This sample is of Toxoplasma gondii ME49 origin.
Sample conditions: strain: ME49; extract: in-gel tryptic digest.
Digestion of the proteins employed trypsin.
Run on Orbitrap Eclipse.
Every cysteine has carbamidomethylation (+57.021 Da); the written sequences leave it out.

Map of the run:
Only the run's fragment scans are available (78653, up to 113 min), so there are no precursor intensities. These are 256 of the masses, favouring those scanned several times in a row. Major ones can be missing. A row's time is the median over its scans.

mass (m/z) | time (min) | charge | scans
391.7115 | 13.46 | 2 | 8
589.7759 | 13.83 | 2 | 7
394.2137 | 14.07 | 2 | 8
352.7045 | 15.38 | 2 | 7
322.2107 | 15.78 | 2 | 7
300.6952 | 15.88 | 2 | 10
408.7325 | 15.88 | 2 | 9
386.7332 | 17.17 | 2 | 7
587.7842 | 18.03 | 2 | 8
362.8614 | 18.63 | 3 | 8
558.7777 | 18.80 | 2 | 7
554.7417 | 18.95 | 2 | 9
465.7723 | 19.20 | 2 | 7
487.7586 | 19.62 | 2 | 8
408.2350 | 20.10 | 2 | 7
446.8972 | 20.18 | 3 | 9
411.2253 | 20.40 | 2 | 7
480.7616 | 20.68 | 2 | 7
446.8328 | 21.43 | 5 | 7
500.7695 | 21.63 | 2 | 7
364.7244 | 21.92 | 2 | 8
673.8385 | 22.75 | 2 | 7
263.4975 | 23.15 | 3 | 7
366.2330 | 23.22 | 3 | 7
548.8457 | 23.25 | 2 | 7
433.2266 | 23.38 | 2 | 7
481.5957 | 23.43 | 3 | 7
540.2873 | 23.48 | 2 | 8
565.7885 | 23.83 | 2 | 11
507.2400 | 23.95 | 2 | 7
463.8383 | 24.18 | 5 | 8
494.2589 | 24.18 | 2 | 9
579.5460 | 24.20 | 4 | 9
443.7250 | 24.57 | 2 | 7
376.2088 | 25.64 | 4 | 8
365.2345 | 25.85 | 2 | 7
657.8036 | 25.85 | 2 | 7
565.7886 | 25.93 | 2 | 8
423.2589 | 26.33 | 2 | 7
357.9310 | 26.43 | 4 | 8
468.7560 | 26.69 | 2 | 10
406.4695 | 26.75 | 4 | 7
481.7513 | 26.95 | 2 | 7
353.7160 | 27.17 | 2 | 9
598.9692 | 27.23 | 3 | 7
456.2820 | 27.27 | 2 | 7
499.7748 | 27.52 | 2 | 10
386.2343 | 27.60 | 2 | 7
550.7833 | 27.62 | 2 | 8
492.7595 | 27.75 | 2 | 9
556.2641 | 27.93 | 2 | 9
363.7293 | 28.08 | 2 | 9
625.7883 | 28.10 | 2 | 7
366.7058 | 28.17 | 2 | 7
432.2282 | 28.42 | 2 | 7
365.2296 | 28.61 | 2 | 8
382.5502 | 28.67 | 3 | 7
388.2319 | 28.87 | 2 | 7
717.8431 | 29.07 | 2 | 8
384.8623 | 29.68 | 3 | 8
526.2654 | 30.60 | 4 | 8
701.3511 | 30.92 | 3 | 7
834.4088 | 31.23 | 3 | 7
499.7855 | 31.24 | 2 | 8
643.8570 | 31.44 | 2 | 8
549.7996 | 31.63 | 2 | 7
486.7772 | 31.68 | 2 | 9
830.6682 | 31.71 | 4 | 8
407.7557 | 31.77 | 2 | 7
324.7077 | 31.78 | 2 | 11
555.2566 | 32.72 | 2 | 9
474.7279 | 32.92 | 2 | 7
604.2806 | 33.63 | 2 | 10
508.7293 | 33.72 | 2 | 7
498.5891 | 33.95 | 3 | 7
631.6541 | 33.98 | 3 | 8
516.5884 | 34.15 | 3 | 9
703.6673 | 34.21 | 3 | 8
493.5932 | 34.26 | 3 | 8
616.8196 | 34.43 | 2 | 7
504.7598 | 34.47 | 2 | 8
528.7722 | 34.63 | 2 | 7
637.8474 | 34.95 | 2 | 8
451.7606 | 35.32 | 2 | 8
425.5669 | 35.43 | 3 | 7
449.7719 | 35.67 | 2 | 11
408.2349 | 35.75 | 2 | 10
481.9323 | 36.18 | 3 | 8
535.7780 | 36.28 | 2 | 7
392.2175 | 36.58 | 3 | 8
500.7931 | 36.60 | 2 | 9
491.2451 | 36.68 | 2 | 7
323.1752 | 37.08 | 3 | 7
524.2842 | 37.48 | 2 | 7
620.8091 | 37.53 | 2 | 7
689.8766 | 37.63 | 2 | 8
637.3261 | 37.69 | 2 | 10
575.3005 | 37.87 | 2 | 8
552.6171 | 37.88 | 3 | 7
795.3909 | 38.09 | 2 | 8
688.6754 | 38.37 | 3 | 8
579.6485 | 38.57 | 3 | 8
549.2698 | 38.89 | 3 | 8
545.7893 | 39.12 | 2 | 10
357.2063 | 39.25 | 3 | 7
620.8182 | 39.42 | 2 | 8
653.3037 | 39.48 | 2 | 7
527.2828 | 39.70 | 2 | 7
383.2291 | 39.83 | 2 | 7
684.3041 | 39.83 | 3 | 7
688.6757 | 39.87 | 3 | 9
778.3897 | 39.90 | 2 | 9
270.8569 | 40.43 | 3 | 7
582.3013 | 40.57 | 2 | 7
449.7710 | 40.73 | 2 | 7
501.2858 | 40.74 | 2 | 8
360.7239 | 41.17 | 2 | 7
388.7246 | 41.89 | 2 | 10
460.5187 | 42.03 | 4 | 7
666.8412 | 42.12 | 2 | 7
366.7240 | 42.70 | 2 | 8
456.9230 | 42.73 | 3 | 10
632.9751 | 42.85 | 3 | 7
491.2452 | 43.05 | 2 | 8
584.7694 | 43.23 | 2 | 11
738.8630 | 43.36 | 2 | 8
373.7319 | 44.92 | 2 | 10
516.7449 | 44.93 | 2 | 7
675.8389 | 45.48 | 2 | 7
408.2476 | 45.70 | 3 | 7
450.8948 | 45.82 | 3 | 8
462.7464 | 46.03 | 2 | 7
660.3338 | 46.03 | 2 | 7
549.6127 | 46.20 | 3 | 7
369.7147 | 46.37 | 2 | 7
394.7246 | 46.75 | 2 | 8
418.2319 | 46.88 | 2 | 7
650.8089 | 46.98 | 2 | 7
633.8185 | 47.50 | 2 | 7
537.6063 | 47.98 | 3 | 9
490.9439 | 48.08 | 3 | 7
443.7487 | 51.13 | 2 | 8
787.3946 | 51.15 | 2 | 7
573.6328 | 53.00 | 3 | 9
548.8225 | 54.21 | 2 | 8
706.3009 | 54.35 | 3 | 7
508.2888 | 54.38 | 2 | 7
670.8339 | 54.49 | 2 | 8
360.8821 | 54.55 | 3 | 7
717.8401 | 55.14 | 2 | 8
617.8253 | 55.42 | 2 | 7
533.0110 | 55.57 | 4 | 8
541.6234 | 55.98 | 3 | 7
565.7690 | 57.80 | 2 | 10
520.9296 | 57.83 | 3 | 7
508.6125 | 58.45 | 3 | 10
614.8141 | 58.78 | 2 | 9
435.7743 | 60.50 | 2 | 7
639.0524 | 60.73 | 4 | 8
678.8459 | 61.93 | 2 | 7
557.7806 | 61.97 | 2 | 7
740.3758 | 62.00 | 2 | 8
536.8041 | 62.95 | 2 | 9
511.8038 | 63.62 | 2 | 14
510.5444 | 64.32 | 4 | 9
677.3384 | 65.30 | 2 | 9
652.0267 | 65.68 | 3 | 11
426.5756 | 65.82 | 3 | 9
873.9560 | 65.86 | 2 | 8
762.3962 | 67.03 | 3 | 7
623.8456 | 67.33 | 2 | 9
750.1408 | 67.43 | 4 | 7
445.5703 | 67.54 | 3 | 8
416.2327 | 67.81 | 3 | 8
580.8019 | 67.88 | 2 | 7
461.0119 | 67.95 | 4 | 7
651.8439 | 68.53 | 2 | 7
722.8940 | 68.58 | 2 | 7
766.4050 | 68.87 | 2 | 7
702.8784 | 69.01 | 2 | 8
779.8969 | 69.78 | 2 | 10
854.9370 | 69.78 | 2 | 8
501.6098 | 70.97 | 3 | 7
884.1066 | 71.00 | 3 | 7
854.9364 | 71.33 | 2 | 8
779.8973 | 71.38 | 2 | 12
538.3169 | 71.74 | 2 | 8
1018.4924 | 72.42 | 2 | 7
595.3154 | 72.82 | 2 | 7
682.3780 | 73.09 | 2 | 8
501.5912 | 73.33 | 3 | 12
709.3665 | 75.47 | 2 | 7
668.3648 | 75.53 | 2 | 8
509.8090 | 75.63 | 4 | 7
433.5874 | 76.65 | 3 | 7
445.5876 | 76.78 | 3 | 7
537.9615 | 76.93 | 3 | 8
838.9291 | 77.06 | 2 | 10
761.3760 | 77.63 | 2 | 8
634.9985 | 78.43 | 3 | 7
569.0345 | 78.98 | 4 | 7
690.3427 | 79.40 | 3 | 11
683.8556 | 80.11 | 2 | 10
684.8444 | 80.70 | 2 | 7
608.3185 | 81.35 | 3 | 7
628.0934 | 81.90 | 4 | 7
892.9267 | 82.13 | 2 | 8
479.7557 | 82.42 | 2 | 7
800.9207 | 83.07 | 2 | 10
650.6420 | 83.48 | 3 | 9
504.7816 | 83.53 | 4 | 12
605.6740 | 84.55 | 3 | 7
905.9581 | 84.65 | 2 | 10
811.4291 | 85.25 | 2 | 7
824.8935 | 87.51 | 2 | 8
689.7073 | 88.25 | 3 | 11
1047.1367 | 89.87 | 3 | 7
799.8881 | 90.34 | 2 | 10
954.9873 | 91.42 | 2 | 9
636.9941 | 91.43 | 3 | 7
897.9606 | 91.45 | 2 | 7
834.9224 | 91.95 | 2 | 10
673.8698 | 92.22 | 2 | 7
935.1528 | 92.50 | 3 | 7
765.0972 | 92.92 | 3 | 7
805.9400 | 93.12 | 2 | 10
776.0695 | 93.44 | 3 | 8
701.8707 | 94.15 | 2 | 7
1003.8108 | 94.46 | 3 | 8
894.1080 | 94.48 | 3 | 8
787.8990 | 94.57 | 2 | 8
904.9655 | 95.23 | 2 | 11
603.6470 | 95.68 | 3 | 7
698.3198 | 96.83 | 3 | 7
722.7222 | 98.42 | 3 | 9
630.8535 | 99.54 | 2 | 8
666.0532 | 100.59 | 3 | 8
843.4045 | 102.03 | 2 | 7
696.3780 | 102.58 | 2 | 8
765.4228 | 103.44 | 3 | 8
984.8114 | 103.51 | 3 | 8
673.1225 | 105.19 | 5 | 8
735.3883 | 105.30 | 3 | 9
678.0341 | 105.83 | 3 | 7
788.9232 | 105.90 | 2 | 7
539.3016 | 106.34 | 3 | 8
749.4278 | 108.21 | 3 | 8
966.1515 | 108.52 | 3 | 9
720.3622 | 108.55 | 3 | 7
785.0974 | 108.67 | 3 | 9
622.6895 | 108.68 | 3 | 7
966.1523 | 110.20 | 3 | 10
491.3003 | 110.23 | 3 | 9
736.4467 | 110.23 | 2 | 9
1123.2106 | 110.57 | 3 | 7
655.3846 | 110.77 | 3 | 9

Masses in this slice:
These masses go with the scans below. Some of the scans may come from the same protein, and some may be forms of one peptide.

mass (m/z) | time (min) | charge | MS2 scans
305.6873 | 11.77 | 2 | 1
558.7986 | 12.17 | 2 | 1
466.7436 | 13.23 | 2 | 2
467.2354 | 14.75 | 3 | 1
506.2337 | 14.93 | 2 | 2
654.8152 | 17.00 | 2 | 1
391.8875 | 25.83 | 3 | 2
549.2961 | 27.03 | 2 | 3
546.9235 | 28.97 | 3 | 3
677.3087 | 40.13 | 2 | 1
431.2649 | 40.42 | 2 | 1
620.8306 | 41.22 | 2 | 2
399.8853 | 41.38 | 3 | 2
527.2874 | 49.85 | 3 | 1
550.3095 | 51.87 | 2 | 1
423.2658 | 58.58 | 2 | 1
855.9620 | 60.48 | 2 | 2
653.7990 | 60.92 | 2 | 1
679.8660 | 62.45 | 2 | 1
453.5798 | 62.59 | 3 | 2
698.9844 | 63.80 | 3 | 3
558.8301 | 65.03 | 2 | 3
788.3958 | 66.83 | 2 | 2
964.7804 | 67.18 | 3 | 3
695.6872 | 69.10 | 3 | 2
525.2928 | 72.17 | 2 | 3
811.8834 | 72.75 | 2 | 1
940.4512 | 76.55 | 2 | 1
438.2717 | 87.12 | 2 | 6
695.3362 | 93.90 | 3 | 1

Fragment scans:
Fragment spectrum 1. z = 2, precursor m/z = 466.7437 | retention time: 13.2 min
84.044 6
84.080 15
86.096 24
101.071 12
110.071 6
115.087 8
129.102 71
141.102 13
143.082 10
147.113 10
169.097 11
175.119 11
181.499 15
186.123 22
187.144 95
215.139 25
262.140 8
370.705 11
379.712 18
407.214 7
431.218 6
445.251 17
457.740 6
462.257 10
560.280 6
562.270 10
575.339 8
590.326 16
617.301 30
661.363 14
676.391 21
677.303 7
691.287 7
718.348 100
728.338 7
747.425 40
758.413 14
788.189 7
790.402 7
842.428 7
Explained peaks:
y1	175.119
y4	445.251
y5	560.280
y6	617.301
y7	718.348
b2	215.139
y8-H2O++	407.214
a2	187.144
prec-H2O++	457.740
imm Q-NH3	84.044
imm L/I	86.096
imm Q	101.071
Best match: TLTGDAQAR
Conf.: very strong, 99%

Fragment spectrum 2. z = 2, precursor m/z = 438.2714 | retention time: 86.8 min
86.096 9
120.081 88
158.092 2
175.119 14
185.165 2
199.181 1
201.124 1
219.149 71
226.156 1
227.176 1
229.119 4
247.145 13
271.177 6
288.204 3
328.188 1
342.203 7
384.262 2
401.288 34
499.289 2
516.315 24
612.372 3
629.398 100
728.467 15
Explained peaks:
y1	175.119
y2	288.204
y3	401.288
y4	516.315
y5	629.398
y6	728.467
b2	247.145
y1-NH3	158.092
y2-NH3	271.177
y3-NH3	384.262
y4-NH3	499.289
y5-NH3	612.372
a2	219.149
int. LL-CO	199.181
int. LD-CO	201.124
int. LL	227.176
int. LD	229.119
int. VLD	328.188
int. LDL	342.203
imm L/I	86.096
imm F	120.081
Best match: FVLDLLR
Conf.: weak, 50%
Also possible: FVIDLLR (weak, 50%)
The I/L forms fit the peaks equally well.

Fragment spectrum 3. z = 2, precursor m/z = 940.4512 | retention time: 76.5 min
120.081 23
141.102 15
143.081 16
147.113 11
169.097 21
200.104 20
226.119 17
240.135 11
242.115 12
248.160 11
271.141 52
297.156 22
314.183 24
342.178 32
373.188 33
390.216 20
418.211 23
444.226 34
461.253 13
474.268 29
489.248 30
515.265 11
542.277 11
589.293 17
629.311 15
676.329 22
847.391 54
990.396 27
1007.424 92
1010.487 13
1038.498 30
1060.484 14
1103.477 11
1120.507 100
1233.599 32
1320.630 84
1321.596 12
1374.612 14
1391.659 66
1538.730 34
Explained peaks:
y1	147.113
y4	474.268
y5	589.293
y6	676.329
y8	847.391
y9	1007.424
y10	1120.507
y11	1233.599
y12	1320.630
y13	1391.659
y14	1538.730
b2	143.081
b4	271.141
b5	342.178
b6	489.248
y9-NH3	990.396
y10-NH3	1103.477
b7-H2O	542.277
b8-H2O	629.311
a5	314.183
a6	461.253
int. AAG	200.104
int. LLCG	444.226
imm F	120.081
Best match: AAAGAFASLLCGNSDNNVK
Conf.: very strong, 99%

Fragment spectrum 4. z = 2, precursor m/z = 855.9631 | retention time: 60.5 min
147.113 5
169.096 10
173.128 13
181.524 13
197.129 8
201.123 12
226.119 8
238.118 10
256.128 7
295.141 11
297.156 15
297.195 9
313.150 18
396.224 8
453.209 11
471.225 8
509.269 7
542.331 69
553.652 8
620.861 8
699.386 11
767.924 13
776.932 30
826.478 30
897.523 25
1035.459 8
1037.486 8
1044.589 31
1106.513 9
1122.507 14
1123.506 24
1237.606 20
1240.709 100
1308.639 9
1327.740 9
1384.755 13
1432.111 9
Explained peaks:
y1	147.113
y5	542.331
y8	826.478
y9	897.523
y10	1044.589
y12	1240.709
y12++	620.861
y13	1327.740
y14	1384.755
y16++	776.932
b3	256.128
b6	471.225
y16-H2O++	767.924
b3-H2O	238.118
b6-H2O	453.209
int. PA	169.096
int. PV	197.129
int. PAG	226.119
int. PAQ	297.156
int. SPAG	313.150
int. QVPA	396.224
Best match: ASPAGSPVFAGQVPAQVK
Conf.: very strong, 99%

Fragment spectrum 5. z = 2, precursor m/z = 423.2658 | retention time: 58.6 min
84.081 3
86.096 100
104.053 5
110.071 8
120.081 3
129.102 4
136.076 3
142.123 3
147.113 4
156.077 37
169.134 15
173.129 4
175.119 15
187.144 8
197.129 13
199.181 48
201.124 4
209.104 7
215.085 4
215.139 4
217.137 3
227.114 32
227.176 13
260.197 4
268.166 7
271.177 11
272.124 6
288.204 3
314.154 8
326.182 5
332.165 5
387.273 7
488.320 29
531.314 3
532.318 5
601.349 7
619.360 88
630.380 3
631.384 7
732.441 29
Explained peaks:
y1	175.119
y2	288.204
y3	387.273
y4	488.320
y5	619.360
y6	732.441
b2	227.176
y2-NH3	271.177
y5-H2O	601.349
a2	199.181
int. TV-CO	173.129
int. TV	201.124
int. MTV-H2O	314.154
int. MTV	332.165
imm L/I	86.096
imm M	104.053
Best match: LLMTVIR
Conf.: very strong, 99%

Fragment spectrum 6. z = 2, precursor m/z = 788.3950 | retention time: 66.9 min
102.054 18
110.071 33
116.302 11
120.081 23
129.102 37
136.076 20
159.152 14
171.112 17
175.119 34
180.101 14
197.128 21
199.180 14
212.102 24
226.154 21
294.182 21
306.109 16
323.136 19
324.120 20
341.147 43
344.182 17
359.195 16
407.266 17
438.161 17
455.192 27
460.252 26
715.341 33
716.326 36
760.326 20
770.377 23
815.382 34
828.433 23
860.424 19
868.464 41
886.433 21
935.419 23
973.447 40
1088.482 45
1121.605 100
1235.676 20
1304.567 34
Explained peaks:
y2	294.182
y3	407.266
y7	868.464
y10	1121.605
b2	212.102
b3	341.147
b4	455.192
y1-H2O	129.102
b3-H2O	323.136
b3-NH3	324.120
b4-NH3	438.161
imm E	102.054
imm F	120.081
Best match: NPENPGVTCSIIFK
Conf.: strong, 90%

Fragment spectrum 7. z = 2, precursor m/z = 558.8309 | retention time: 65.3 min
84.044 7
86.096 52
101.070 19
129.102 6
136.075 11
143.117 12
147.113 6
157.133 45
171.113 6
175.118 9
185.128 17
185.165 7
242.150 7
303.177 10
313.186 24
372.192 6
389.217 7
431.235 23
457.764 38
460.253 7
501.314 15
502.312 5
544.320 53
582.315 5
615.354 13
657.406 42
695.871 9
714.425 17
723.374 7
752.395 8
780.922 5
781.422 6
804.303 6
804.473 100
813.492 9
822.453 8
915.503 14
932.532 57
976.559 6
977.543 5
Explained peaks:
y1	175.118
y2	303.177
y3	431.235
y4	544.320
y5	657.406
y6	804.473
y7	932.532
b2	185.128
b3	313.186
b4	460.253
y7-NH3	915.503
a2	157.133
int. IQ	242.150
int. IQF	389.217
imm Q-NH3	84.044
imm L/I	86.096
imm Q	101.070
Best match: AIQFILQQR
Conf.: very strong, 99%

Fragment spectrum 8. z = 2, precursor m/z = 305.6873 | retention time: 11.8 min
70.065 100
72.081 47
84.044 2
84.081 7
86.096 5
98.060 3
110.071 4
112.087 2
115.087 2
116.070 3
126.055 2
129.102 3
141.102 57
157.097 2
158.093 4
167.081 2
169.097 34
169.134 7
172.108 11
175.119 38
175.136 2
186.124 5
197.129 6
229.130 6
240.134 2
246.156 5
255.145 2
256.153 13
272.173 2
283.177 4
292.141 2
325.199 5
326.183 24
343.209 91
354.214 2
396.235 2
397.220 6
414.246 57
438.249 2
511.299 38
Explained peaks: -
Best match: unknown

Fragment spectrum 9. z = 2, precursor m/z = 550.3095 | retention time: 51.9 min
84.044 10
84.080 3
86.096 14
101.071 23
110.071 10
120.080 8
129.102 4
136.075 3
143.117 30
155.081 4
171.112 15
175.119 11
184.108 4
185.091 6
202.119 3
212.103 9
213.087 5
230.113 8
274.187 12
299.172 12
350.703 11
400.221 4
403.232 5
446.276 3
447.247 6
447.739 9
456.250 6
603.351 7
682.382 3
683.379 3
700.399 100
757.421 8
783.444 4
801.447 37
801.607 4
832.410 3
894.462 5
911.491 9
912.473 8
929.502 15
Explained peaks:
y1	175.119
y2	274.187
y3	403.232
y5	603.351
y6	700.399
y6++	350.703
y7	801.447
y8	929.502
b2	171.112
b3	299.172
b4	400.221
y6-H2O	682.382
y6-NH3	683.379
y7-H2O	783.444
y8-H2O	911.491
y8-NH3	912.473
y8-H2O++	456.250
a2	143.117
int. PS	185.091
int. QT-CO	202.119
int. QT-H2O	212.103
int. QT	230.113
imm E-H2O	84.044
imm L/I	86.096
imm Q	101.071
Best match: GLQTPSLEVR
Conf.: very strong, 99%

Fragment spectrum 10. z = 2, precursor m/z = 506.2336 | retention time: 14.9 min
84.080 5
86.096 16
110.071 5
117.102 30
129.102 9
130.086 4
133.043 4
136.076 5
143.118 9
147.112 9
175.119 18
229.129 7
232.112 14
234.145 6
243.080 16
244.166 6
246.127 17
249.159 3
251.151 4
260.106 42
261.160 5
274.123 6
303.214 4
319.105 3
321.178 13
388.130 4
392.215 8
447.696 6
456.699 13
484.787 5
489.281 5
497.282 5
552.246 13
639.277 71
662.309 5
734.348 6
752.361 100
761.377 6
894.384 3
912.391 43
Explained peaks:
y1	147.112
y2	234.145
y3	321.178
y4	392.215
y5	552.246
y6	639.277
y7	752.361
y8	912.391
y8++	456.699
b2	260.106
y1-H2O	129.102
y1-NH3	130.086
y7-H2O	734.348
y8-H2O	894.384
y8-H2O++	447.696
a2	232.112
int. CI-CO	246.127
int. CI	274.123
int. SCA	319.105
imm K-NH3	84.080
imm L/I	86.096
imm C(cam)	133.043
Best match: VCISCASSK
Conf.: very strong, 99%

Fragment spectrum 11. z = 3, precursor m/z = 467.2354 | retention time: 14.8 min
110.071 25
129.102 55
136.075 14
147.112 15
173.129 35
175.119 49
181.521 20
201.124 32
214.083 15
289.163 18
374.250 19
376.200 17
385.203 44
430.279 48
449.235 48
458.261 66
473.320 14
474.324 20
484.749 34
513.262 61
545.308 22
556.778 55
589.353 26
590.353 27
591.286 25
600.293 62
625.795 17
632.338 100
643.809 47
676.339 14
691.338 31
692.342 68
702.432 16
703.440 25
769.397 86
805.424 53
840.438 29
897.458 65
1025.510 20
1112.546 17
Explained peaks:
y1	175.119
y4	430.279
y5	545.308
y6	632.338
y7	769.397
y7++	385.203
y8	840.438
y9	897.458
y9++	449.235
y10++	484.749
y11	1025.510
y11++	513.262
y12	1112.546
y12++	556.778
y13++	600.293
y14++	643.809
b2	201.124
y7-H2O++	376.200
y13-H2O++	591.286
a2	173.129
imm H	110.071
Best match: LSSSGAGAHSDAAIR
Conf.: very strong, 99%

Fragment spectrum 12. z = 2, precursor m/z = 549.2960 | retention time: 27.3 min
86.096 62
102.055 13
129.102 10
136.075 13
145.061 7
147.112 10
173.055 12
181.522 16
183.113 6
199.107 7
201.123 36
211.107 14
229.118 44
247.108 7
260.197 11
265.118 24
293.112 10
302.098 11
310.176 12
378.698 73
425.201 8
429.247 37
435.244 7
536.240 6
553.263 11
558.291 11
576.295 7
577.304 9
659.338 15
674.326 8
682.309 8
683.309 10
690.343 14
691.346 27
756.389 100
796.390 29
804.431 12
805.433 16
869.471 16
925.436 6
Explained peaks:
y1	147.112
y4	429.247
y5	558.291
y6	659.338
y7	756.389
y7++	378.698
y8	869.471
y8++	435.244
b2	229.118
y1-H2O	129.102
b2-H2O	211.107
a1	102.055
a2	201.123
int. PT	199.107
int. PTEP	425.201
int. PTEPQ	553.263
imm L/I	86.096
Best match: EVLPTEPQGK
Conf.: very strong, 99%

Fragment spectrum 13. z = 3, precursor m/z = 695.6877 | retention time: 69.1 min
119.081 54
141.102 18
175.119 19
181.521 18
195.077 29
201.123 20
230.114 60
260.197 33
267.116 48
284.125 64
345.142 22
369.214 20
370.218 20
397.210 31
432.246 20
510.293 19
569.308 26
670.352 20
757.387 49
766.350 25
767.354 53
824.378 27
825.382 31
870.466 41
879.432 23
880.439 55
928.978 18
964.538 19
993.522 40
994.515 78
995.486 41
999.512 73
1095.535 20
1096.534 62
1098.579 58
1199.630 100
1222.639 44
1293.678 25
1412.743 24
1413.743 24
Explained peaks:
y2	260.197
y4	432.246
y5	569.308
y6	670.352
y7	757.387
y8	870.466
y9	999.512
y10	1098.579
y11	1199.630
y13	1412.743
b2	230.114
b3	345.142
y13 isotope	1413.743
Best match: TQDSLQNVTVELSTHGDLK
Conf.: very strong, 99%

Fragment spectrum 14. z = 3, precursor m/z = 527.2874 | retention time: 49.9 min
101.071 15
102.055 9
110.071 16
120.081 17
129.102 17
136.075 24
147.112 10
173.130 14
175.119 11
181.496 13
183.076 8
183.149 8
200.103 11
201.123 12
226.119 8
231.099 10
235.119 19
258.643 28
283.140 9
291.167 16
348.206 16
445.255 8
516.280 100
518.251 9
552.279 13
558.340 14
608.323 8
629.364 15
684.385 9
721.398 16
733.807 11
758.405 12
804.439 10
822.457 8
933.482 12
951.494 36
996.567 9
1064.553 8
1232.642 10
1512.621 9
Explained peaks:
y1	147.112
y3	291.167
y5	516.280
y5++	258.643
y6	629.364
y7	758.405
y11	1232.642
b3	348.206
b4	445.255
b5	558.340
b6	721.398
b7	822.457
b8	951.494
y1-H2O	129.102
y11-NH3++	608.323
b7-H2O	804.439
b8-H2O	933.482
a2	183.149
int. PQ	226.119
int. TE	231.099
int. PH	235.119
int. PQG	283.140
imm Q	101.071
imm E	102.055
imm H	110.071
imm Y	136.075
Best match: IPHPLYTELPQGSK
Conf.: very strong, 99%

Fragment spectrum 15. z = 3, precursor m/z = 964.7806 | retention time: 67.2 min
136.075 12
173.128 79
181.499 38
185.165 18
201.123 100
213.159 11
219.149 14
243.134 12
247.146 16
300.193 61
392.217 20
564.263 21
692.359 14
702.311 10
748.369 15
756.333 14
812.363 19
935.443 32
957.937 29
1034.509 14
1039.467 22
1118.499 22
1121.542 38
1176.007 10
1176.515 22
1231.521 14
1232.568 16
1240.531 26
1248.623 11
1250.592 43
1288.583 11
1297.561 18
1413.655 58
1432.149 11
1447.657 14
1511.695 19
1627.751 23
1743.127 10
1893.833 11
Explained peaks:
y4	392.217
y6	564.263
y7	692.359
y9	935.443
y10	1034.509
y11	1121.542
y12	1250.592
y13	1413.655
y15	1627.751
y18++	957.937
y19++	1039.467
y21++	1118.499
y22++	1176.007
y23++	1240.531
b2	201.123
b3	300.193
y12-H2O	1232.568
y23-H2O++	1231.521
y24-NH3++	1288.583
a2	173.128
int. VL-CO	185.165
int. VL	213.159
int. LE	243.134
imm Y	136.075
y22++ isotope	1176.515
Best match: TVVLEDGTYGTEDVYESVNEKGDSSAK
Conf.: very strong, 99%

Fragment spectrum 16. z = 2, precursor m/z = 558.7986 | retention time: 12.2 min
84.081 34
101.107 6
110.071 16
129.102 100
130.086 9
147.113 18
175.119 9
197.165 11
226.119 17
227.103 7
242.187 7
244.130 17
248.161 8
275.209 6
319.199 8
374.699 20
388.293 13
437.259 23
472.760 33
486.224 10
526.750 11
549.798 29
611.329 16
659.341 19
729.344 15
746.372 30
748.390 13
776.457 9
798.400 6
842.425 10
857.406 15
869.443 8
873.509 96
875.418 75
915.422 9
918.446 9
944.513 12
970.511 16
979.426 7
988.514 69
Explained peaks:
y1	147.113
y2	248.161
y3	319.199
y6	659.341
y7	746.372
y8	875.418
y9	988.514
b2	242.187
b7	798.400
b8	869.443
y1-H2O	129.102
y1-NH3	130.086
y7-NH3	729.344
y8-H2O	857.406
a1	101.107
prec-H2O++	549.798
imm K-NH3	84.081
Best match: KIESPNEATK
Conf.: very strong, 99%

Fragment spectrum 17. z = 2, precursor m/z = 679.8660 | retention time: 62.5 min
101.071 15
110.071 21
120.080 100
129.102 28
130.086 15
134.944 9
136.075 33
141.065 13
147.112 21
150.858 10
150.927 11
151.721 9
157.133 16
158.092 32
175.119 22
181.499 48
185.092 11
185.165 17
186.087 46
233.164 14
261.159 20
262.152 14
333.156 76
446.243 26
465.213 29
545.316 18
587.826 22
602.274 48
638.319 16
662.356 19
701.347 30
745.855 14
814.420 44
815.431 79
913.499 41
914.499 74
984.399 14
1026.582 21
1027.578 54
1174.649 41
Explained peaks:
y1	147.112
y4	465.213
y5	602.274
y6	701.347
y7	814.420
y8	913.499
y9	1026.582
b2	186.087
b3	333.156
b4	446.243
b5	545.316
y1-H2O	129.102
y1-NH3	130.086
a2	158.092
int. FL-CO	233.164
int. FL	261.159
imm H	110.071
imm F	120.080
Best match: NAFLVLVHCASK
Conf.: very strong, 99%

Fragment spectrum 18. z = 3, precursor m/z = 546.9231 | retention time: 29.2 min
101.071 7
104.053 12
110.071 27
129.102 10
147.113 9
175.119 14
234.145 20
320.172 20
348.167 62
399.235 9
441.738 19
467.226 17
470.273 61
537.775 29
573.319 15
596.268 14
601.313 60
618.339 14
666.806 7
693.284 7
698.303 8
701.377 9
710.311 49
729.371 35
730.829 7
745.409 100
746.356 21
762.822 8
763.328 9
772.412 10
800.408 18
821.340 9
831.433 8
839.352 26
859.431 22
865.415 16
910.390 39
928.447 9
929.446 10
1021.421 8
Explained peaks:
y1	175.119
y3	467.226
y4	596.268
y5	710.311
y6	839.352
y7	910.390
b3	399.235
b4	470.273
b5	601.313
b6	729.371
b7	800.408
b8	929.446
y5-NH3	693.284
y6-H2O	821.340
y8-NH3	1021.421
a5	573.319
a6	701.377
a7	772.412
imm Q	101.071
imm M	104.053
Best match: RLEAMQAENEYER
Conf.: very strong, 99%

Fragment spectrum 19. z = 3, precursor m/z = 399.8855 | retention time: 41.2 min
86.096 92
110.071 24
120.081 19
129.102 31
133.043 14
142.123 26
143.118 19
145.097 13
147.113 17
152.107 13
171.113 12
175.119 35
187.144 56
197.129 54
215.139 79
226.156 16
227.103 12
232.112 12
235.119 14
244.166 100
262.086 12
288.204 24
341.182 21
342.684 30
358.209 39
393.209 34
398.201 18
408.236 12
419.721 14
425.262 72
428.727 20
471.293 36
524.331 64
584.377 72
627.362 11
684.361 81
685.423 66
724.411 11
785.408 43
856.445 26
Explained peaks:
y1	175.119
y2	288.204
y3	425.262
y4	524.331
y5	684.361
y5++	342.684
y6	785.408
y6++	393.209
y7	856.445
y7++	428.727
y3-NH3	408.236
y7-H2O++	419.721
a2	215.139
int. VA-CO	143.118
int. VA	171.113
int. TC	262.086
imm L/I	86.096
imm H	110.071
imm C(cam)	133.043
Best match: ELVATCVHLR
Conf.: very strong, 99%

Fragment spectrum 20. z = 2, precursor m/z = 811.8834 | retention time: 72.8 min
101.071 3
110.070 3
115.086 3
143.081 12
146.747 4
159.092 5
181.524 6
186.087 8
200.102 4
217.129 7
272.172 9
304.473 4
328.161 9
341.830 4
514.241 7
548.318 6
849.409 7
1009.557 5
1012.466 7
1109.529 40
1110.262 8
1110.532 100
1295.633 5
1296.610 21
Explained peaks:
y2	272.172
y4	548.318
y7	849.409
y8	1012.466
y9	1109.529
b2	143.081
b3	200.102
b4	328.161
b5	514.241
a2	115.086
imm Q	101.071
imm W	159.092
Best match: AAGQWPYGEDIYPR
Conf.: very strong, 99%

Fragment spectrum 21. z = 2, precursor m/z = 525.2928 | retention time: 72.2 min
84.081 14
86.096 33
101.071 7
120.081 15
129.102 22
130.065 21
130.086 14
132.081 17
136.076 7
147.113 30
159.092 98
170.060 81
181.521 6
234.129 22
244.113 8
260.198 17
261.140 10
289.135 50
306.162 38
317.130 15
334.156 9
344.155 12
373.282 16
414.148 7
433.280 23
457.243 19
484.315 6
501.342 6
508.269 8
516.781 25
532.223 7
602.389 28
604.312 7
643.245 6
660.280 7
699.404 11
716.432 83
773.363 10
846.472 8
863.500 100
Explained peaks:
y1	147.113
y2	260.198
y3	373.282
y4	501.342
y5	602.389
y6	716.432
y7	863.500
b2	334.156
y1-H2O	129.102
y1-NH3	130.086
y4-NH3	484.315
y6-NH3	699.404
y7-NH3	846.472
b4-NH3	532.223
b5-NH3	660.280
b6-NH3	773.363
a2	306.162
prec-NH3++	516.781
int. NTQ	344.155
int. NTQL	457.243
imm K-NH3	84.081
imm L/I	86.096
imm Q	101.071
imm F	120.081
imm W	159.092
Best match: WFNTQLLK
Conf.: very strong, 99%

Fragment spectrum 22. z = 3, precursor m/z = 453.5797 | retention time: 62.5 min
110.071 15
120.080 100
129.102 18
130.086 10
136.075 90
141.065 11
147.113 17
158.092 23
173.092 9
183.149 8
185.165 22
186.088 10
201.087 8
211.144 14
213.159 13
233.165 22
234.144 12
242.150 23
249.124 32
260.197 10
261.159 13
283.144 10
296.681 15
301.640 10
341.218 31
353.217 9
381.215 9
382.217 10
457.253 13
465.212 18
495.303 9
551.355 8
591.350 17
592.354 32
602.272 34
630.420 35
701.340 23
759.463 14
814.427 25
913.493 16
The same neutral mass as scan 17, in a different charge state and at about the same time. Shared peaks include that scan's b2, y1, y4, y5, y6, y7 and y8.
Explained peaks:
y1	147.113
y2	234.144
y4	465.212
y5	602.272
y5++	301.640
y6	701.340
y7	814.427
y8	913.493
y8++	457.253
b2	186.088
y1-H2O	129.102
y1-NH3	130.086
a2	158.092
imm H	110.071
imm F	120.080
Best match: NAFLVLVHCASK
Conf.: very strong, 99%

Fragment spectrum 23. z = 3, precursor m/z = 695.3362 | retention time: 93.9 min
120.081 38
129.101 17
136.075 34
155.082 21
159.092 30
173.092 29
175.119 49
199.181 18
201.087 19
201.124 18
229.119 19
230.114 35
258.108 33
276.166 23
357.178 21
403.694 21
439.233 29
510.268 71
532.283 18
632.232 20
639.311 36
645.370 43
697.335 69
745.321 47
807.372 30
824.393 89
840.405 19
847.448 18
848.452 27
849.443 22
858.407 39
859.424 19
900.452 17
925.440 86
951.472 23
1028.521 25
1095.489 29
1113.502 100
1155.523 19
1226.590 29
Explained peaks:
y1	175.119
y2	276.166
y3	439.233
y4	510.268
y5	639.311
y7	824.393
y8	925.440
y10	1113.502
y11	1226.590
b2	201.087
b3	258.108
b6	632.232
b7	745.321
b8	858.407
b10	1028.521
y7-NH3	807.372
y7-H2O++	403.694
y10-H2O	1095.489
b8-H2O	840.405
a2	173.092
a3	230.114
int. DL-CO	201.124
int. DL	229.119
int. QDL	357.178
imm Y	136.075
Best match: AEGMQDLIIGMTQGEAYTR
Conf.: strong, 90%

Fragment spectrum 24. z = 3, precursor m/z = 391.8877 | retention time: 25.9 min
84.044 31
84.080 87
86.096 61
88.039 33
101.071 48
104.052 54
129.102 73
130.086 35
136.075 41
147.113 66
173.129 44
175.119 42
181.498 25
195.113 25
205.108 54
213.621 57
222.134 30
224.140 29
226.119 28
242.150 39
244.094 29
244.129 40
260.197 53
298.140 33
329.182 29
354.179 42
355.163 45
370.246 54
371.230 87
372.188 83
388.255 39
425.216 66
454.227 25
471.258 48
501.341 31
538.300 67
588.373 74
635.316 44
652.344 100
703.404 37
Explained peaks:
y1	147.113
y2	260.197
y3	388.255
y4	501.341
y5	588.373
y6	703.404
b2	244.129
b3	372.188
b4	471.258
y1-H2O	129.102
y1-NH3	130.086
y3-H2O	370.246
y3-NH3	371.230
b2-H2O	226.119
b3-H2O	354.179
b3-NH3	355.163
b4-NH3	454.227
int. LQ	242.150
int. DQ	244.094
int. SLQ	329.182
imm Q-NH3	84.044
imm K-NH3	84.080
imm L/I	86.096
imm D	88.039
imm Q	101.071
Best match: KDQVDSLQLK
Conf.: very strong, 99%

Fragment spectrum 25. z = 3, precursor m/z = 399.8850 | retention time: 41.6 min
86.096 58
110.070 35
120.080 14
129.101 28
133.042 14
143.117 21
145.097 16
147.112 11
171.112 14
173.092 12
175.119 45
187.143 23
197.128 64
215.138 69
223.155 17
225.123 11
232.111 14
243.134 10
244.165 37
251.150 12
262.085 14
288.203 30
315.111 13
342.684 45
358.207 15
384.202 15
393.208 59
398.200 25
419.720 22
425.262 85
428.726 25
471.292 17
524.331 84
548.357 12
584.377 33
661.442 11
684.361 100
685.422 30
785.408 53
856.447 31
The same precursor as scan 19 and at about the same time. Shared peaks include scan 19's y3, y4, y5, y5++, y6, y6++, y7 and y7++.
Explained peaks:
y1	175.119
y2	288.203
y3	425.262
y4	524.331
y5	684.361
y5++	342.684
y6	785.408
y6++	393.208
y7	856.447
y7++	428.726
b2	243.134
y6-H2O++	384.202
y7-H2O++	419.720
b2-H2O	225.123
a2	215.138
int. VA-CO	143.117
int. AT-CO	145.097
int. VA	171.112
int. AT	173.092
int. HL-CO	223.155
int. HL	251.150
int. TC	262.085
imm L/I	86.096
imm H	110.070
imm C(cam)	133.042
Best match: ELVATCVHLR
Conf.: very strong, 99%

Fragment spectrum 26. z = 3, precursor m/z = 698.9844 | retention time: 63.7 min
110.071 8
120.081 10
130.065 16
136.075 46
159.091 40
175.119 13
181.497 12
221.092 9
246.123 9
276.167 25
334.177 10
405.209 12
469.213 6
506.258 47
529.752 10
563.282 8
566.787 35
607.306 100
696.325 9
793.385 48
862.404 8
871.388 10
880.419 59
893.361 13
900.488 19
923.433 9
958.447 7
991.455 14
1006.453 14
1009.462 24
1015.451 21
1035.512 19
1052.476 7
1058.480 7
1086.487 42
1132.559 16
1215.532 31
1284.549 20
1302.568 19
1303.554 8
Explained peaks:
y1	175.119
y2	276.167
y3	405.209
y4	506.258
y5	607.306
y6	793.385
y7	880.419
y8	1009.462
b2	221.092
b3	334.177
b8	871.388
b10	1015.451
b11	1086.487
b12	1215.532
b13	1302.568
y7-H2O	862.404
y8-H2O	991.455
b13-H2O	1284.549
imm H	110.071
imm Y	136.075
imm W	159.091
Best match: YGLLGHDDSGAESWTTETR
Conf.: very strong, 99%

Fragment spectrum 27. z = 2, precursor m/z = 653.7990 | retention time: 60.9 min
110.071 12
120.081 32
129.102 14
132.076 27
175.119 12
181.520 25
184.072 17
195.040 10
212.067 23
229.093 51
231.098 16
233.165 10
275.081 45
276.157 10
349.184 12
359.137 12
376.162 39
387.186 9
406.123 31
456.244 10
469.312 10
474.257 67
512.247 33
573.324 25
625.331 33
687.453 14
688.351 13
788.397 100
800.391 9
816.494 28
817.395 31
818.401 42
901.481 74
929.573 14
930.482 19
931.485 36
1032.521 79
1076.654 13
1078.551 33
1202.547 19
Explained peaks:
y1	175.119
y3	349.184
y4	512.247
y5	625.331
y6	788.397
y7	901.481
y8	1032.521
b2	275.081
b3	406.123
Best match: NCMLYIYSSR
Conf.: very strong, 99%
Probably co-isolated: NNFLEDVPTEK/2 at m/z 653.32, with b2 229.093, y2 276.157, b3 376.162, y4 474.257, y5 573.324, y6 688.351, y7 817.395, y8 930.482

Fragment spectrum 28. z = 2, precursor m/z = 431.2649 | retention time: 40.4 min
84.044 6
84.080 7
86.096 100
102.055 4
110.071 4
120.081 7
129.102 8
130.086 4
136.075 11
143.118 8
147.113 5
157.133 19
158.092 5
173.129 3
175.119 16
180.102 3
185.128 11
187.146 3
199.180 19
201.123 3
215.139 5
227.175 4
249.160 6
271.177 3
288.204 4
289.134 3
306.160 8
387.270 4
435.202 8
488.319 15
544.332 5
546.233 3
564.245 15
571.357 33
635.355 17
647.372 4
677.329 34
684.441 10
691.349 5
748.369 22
Against scan 5, this peptide measures about 16.00 Da heavier. Recurring here: that scan's b2, y1, y2, y3 and y4. Moved by the same mass: that scan's y5 to 635.355.
Explained peaks:
y1	175.119
y2	288.204
y3	387.270
y4	488.319
y5	635.355
b2	227.175
y1-NH3	158.092
y2-NH3	271.177
y5-CH4SO	571.357
y6-CH4SO	684.441
a2	199.180
int. TV-CO	173.129
int. TV	201.123
imm L/I	86.096
Best match: LLM(+15.99)TVIR
Conf.: very strong, 99%
Probably co-isolated: LALEEMR/2 at m/z 431.23, with b2 185.128, y2 306.160, y3 435.202, y4 564.245, y5 677.329, y6 748.369

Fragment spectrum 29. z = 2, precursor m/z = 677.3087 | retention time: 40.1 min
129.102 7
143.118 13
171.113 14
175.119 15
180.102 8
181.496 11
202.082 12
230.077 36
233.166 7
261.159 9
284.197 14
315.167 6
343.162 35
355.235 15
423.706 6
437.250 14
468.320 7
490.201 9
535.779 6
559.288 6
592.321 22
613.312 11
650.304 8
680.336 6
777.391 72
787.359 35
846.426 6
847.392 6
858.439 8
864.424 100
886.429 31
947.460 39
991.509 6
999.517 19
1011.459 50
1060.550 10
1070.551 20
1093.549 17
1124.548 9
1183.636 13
Explained peaks:
y1	175.119
y3	437.250
y5	680.336
y6	777.391
y7	864.424
y8	1011.459
y9	1124.548
b2	230.077
b3	343.162
b4	490.201
y7-NH3	847.392
y7-H2O++	423.706
y8-CH4SO	947.460
y9-CH4SO	1060.550
a2	202.082
a3	315.167
Best match: NDLM(+15.99)SPNEYVR
Conf.: very strong, 99%

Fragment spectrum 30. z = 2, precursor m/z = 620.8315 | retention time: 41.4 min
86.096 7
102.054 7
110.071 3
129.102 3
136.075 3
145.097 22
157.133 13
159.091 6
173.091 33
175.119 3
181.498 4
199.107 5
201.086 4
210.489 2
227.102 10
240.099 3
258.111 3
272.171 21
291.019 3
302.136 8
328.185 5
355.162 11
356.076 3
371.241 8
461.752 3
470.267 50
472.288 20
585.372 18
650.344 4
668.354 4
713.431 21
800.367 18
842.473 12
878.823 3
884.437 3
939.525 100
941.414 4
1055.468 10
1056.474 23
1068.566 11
Explained peaks:
y1	175.119
y2	272.171
y3	371.241
y4	472.288
y5	585.372
y6	713.431
y7	842.473
y8	939.525
y8++	470.267
y9	1068.566
b2	173.091
b3	302.136
y8-NH3++	461.752
a2	145.097
int. EP-CO	199.107
int. AE	201.086
int. EP	227.102
int. EQ-H2O	240.099
int. EQ	258.111
int. PEQ	355.162
imm L/I	86.096
imm E	102.054
Best match: TAEPEQLTVPR
Conf.: very strong, 99%

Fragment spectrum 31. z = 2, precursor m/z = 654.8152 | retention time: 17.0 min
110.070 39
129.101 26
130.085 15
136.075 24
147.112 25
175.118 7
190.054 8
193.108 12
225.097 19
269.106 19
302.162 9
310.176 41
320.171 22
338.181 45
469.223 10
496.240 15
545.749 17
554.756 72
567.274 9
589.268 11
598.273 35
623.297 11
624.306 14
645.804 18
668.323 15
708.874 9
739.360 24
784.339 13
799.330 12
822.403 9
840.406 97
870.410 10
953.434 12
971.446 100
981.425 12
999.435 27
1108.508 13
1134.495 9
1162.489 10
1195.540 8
Explained peaks:
y1	147.112
y2	310.176
y4	496.240
y5	567.274
y6	668.323
y7	739.360
y8	840.406
y9	971.446
y10	1108.508
y10++	554.756
y11	1195.540
y11++	598.273
b3	338.181
b4	469.223
b9	870.410
y1-H2O	129.101
y1-NH3	130.085
y8-H2O	822.403
y9-H2O	953.434
y10-H2O++	545.749
y11-H2O++	589.268
b3-H2O	320.171
b6-H2O	623.297
prec-H2O++	645.804
int. SH	225.097
int. HM	269.106
imm H	110.070
imm Y	136.075
Best match: ISHMTATAGEYK
Conf.: very strong, 99%

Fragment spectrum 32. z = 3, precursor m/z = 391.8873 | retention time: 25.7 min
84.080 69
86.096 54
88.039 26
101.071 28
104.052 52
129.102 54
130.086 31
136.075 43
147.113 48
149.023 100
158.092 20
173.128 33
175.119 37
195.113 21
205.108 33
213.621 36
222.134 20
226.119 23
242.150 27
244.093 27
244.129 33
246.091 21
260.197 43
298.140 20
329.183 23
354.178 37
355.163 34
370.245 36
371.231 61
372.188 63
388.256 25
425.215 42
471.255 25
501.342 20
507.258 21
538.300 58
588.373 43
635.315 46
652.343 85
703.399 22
The same precursor as scan 24 and at about the same time. Shared peaks include scan 24's b3, b4, y1, y2, y3, y4, y5 and y6.
Explained peaks:
y1	147.113
y2	260.197
y3	388.256
y4	501.342
y5	588.373
y6	703.399
b2	244.129
b3	372.188
b4	471.255
y1-H2O	129.102
y1-NH3	130.086
y3-H2O	370.245
y3-NH3	371.231
b2-H2O	226.119
b3-H2O	354.178
b3-NH3	355.163
int. SLQ	329.183
imm K-NH3	84.080
imm L/I	86.096
imm D	88.039
imm Q	101.071
Best match: KDQVDSLQLK
Conf.: very strong, 99%

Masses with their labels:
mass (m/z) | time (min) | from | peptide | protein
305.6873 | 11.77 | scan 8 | unassigned | -
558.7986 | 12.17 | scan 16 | KIESPNEATK | Coatomer subunit beta (Q9U4N3)
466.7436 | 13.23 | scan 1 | TLTGDAQAR | Coatomer subunit beta (Q9U4N3)
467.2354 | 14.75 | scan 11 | LSSSGAGAHSDAAIR | Coatomer subunit beta (Q9U4N3)
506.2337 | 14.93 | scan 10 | VCISCASSK | Transmembrane protein (A0A125YUL0)
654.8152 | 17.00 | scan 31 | ISHMTATAGEYK | Transmembrane protein (A0A125YUL0)
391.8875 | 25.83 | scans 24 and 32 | KDQVDSLQLK | Transmembrane protein (A0A125YUL0)
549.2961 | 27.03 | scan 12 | EVLPTEPQGK | Transmembrane protein (A0A125YUL0)
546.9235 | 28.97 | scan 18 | RLEAMQAENEYER | Transmembrane protein (A0A125YUL0)
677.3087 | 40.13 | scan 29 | NDLM(+15.99)SPNEYVR | Coatomer subunit beta (Q9U4N3)
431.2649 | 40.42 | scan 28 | LLM(+15.99)TVIR | Coatomer subunit beta (Q9U4N3)
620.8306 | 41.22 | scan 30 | TAEPEQLTVPR | Coatomer subunit beta (Q9U4N3)
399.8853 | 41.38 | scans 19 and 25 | ELVATCVHLR | Coatomer subunit beta (Q9U4N3)
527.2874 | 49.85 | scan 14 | IPHPLYTELPQGSK | Uncharacterized protein (A0A125YUC9)
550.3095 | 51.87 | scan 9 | GLQTPSLEVR | Coatomer subunit beta (Q9U4N3)
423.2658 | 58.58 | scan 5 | LLMTVIR | Coatomer subunit beta (Q9U4N3)
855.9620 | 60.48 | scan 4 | ASPAGSPVFAGQVPAQVK | Uncharacterized protein (A0A125YUC9)
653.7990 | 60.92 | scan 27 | NCMLYIYSSR | Coatomer subunit beta (Q9U4N3)
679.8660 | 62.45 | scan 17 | NAFLVLVHCASK | Coatomer subunit beta (Q9U4N3)
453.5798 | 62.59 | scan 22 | NAFLVLVHCASK | Coatomer subunit beta (Q9U4N3)
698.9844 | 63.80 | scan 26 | YGLLGHDDSGAESWTTETR | Uncharacterized protein (A0A125YUC9)
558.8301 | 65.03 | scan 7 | AIQFILQQR | Coatomer subunit beta (Q9U4N3)
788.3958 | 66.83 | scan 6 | NPENPGVTCSIIFK | Transmembrane protein (A0A125YUL0)
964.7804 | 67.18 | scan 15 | TVVLEDGTYGTEDVYESVNEKGDSSAK | Coatomer subunit beta (Q9U4N3)
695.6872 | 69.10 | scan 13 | TQDSLQNVTVELSTHGDLK | a variant or close relative of Coatomer subunit beta (Q9U4N3)
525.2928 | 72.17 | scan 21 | WFNTQLLK | Transmembrane protein (A0A125YUL0)
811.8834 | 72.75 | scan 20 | AAGQWPYGEDIYPR | Uncharacterized protein (A0A125YUC9)
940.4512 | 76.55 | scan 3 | AAAGAFASLLCGNSDNNVK | Coatomer subunit beta (Q9U4N3)
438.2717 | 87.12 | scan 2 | FVLDLLR (I or L uncertain) | Coatomer subunit beta (Q9U4N3)
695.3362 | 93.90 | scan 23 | AEGMQDLIIGMTQGEAYTR | Coatomer subunit beta (Q9U4N3)

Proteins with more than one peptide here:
- Scans 1, 2, 3, 5, 7, 9, 11, 13, 15, 16, 17, 19, 22, 23, 25, 27, 28, 29 and 30: 16 peptides of Coatomer subunit beta (Q9U4N3) or of its close relatives.
- Scans 4, 14, 20 and 26: 4 peptides of Uncharacterized protein (TGME49_201760, A0A125YUC9). These scans cover residues 63-76, 100-118, 133-146 and 243-260 of its 336 residues.
- Scans 6, 10, 12, 18, 21, 24, 31 and 32: 7 peptides of Transmembrane protein (TGME49_238100, A0A125YUL0). These scans cover residues 81-94, 105-143, 163-172 and 179-191 of its 240 residues.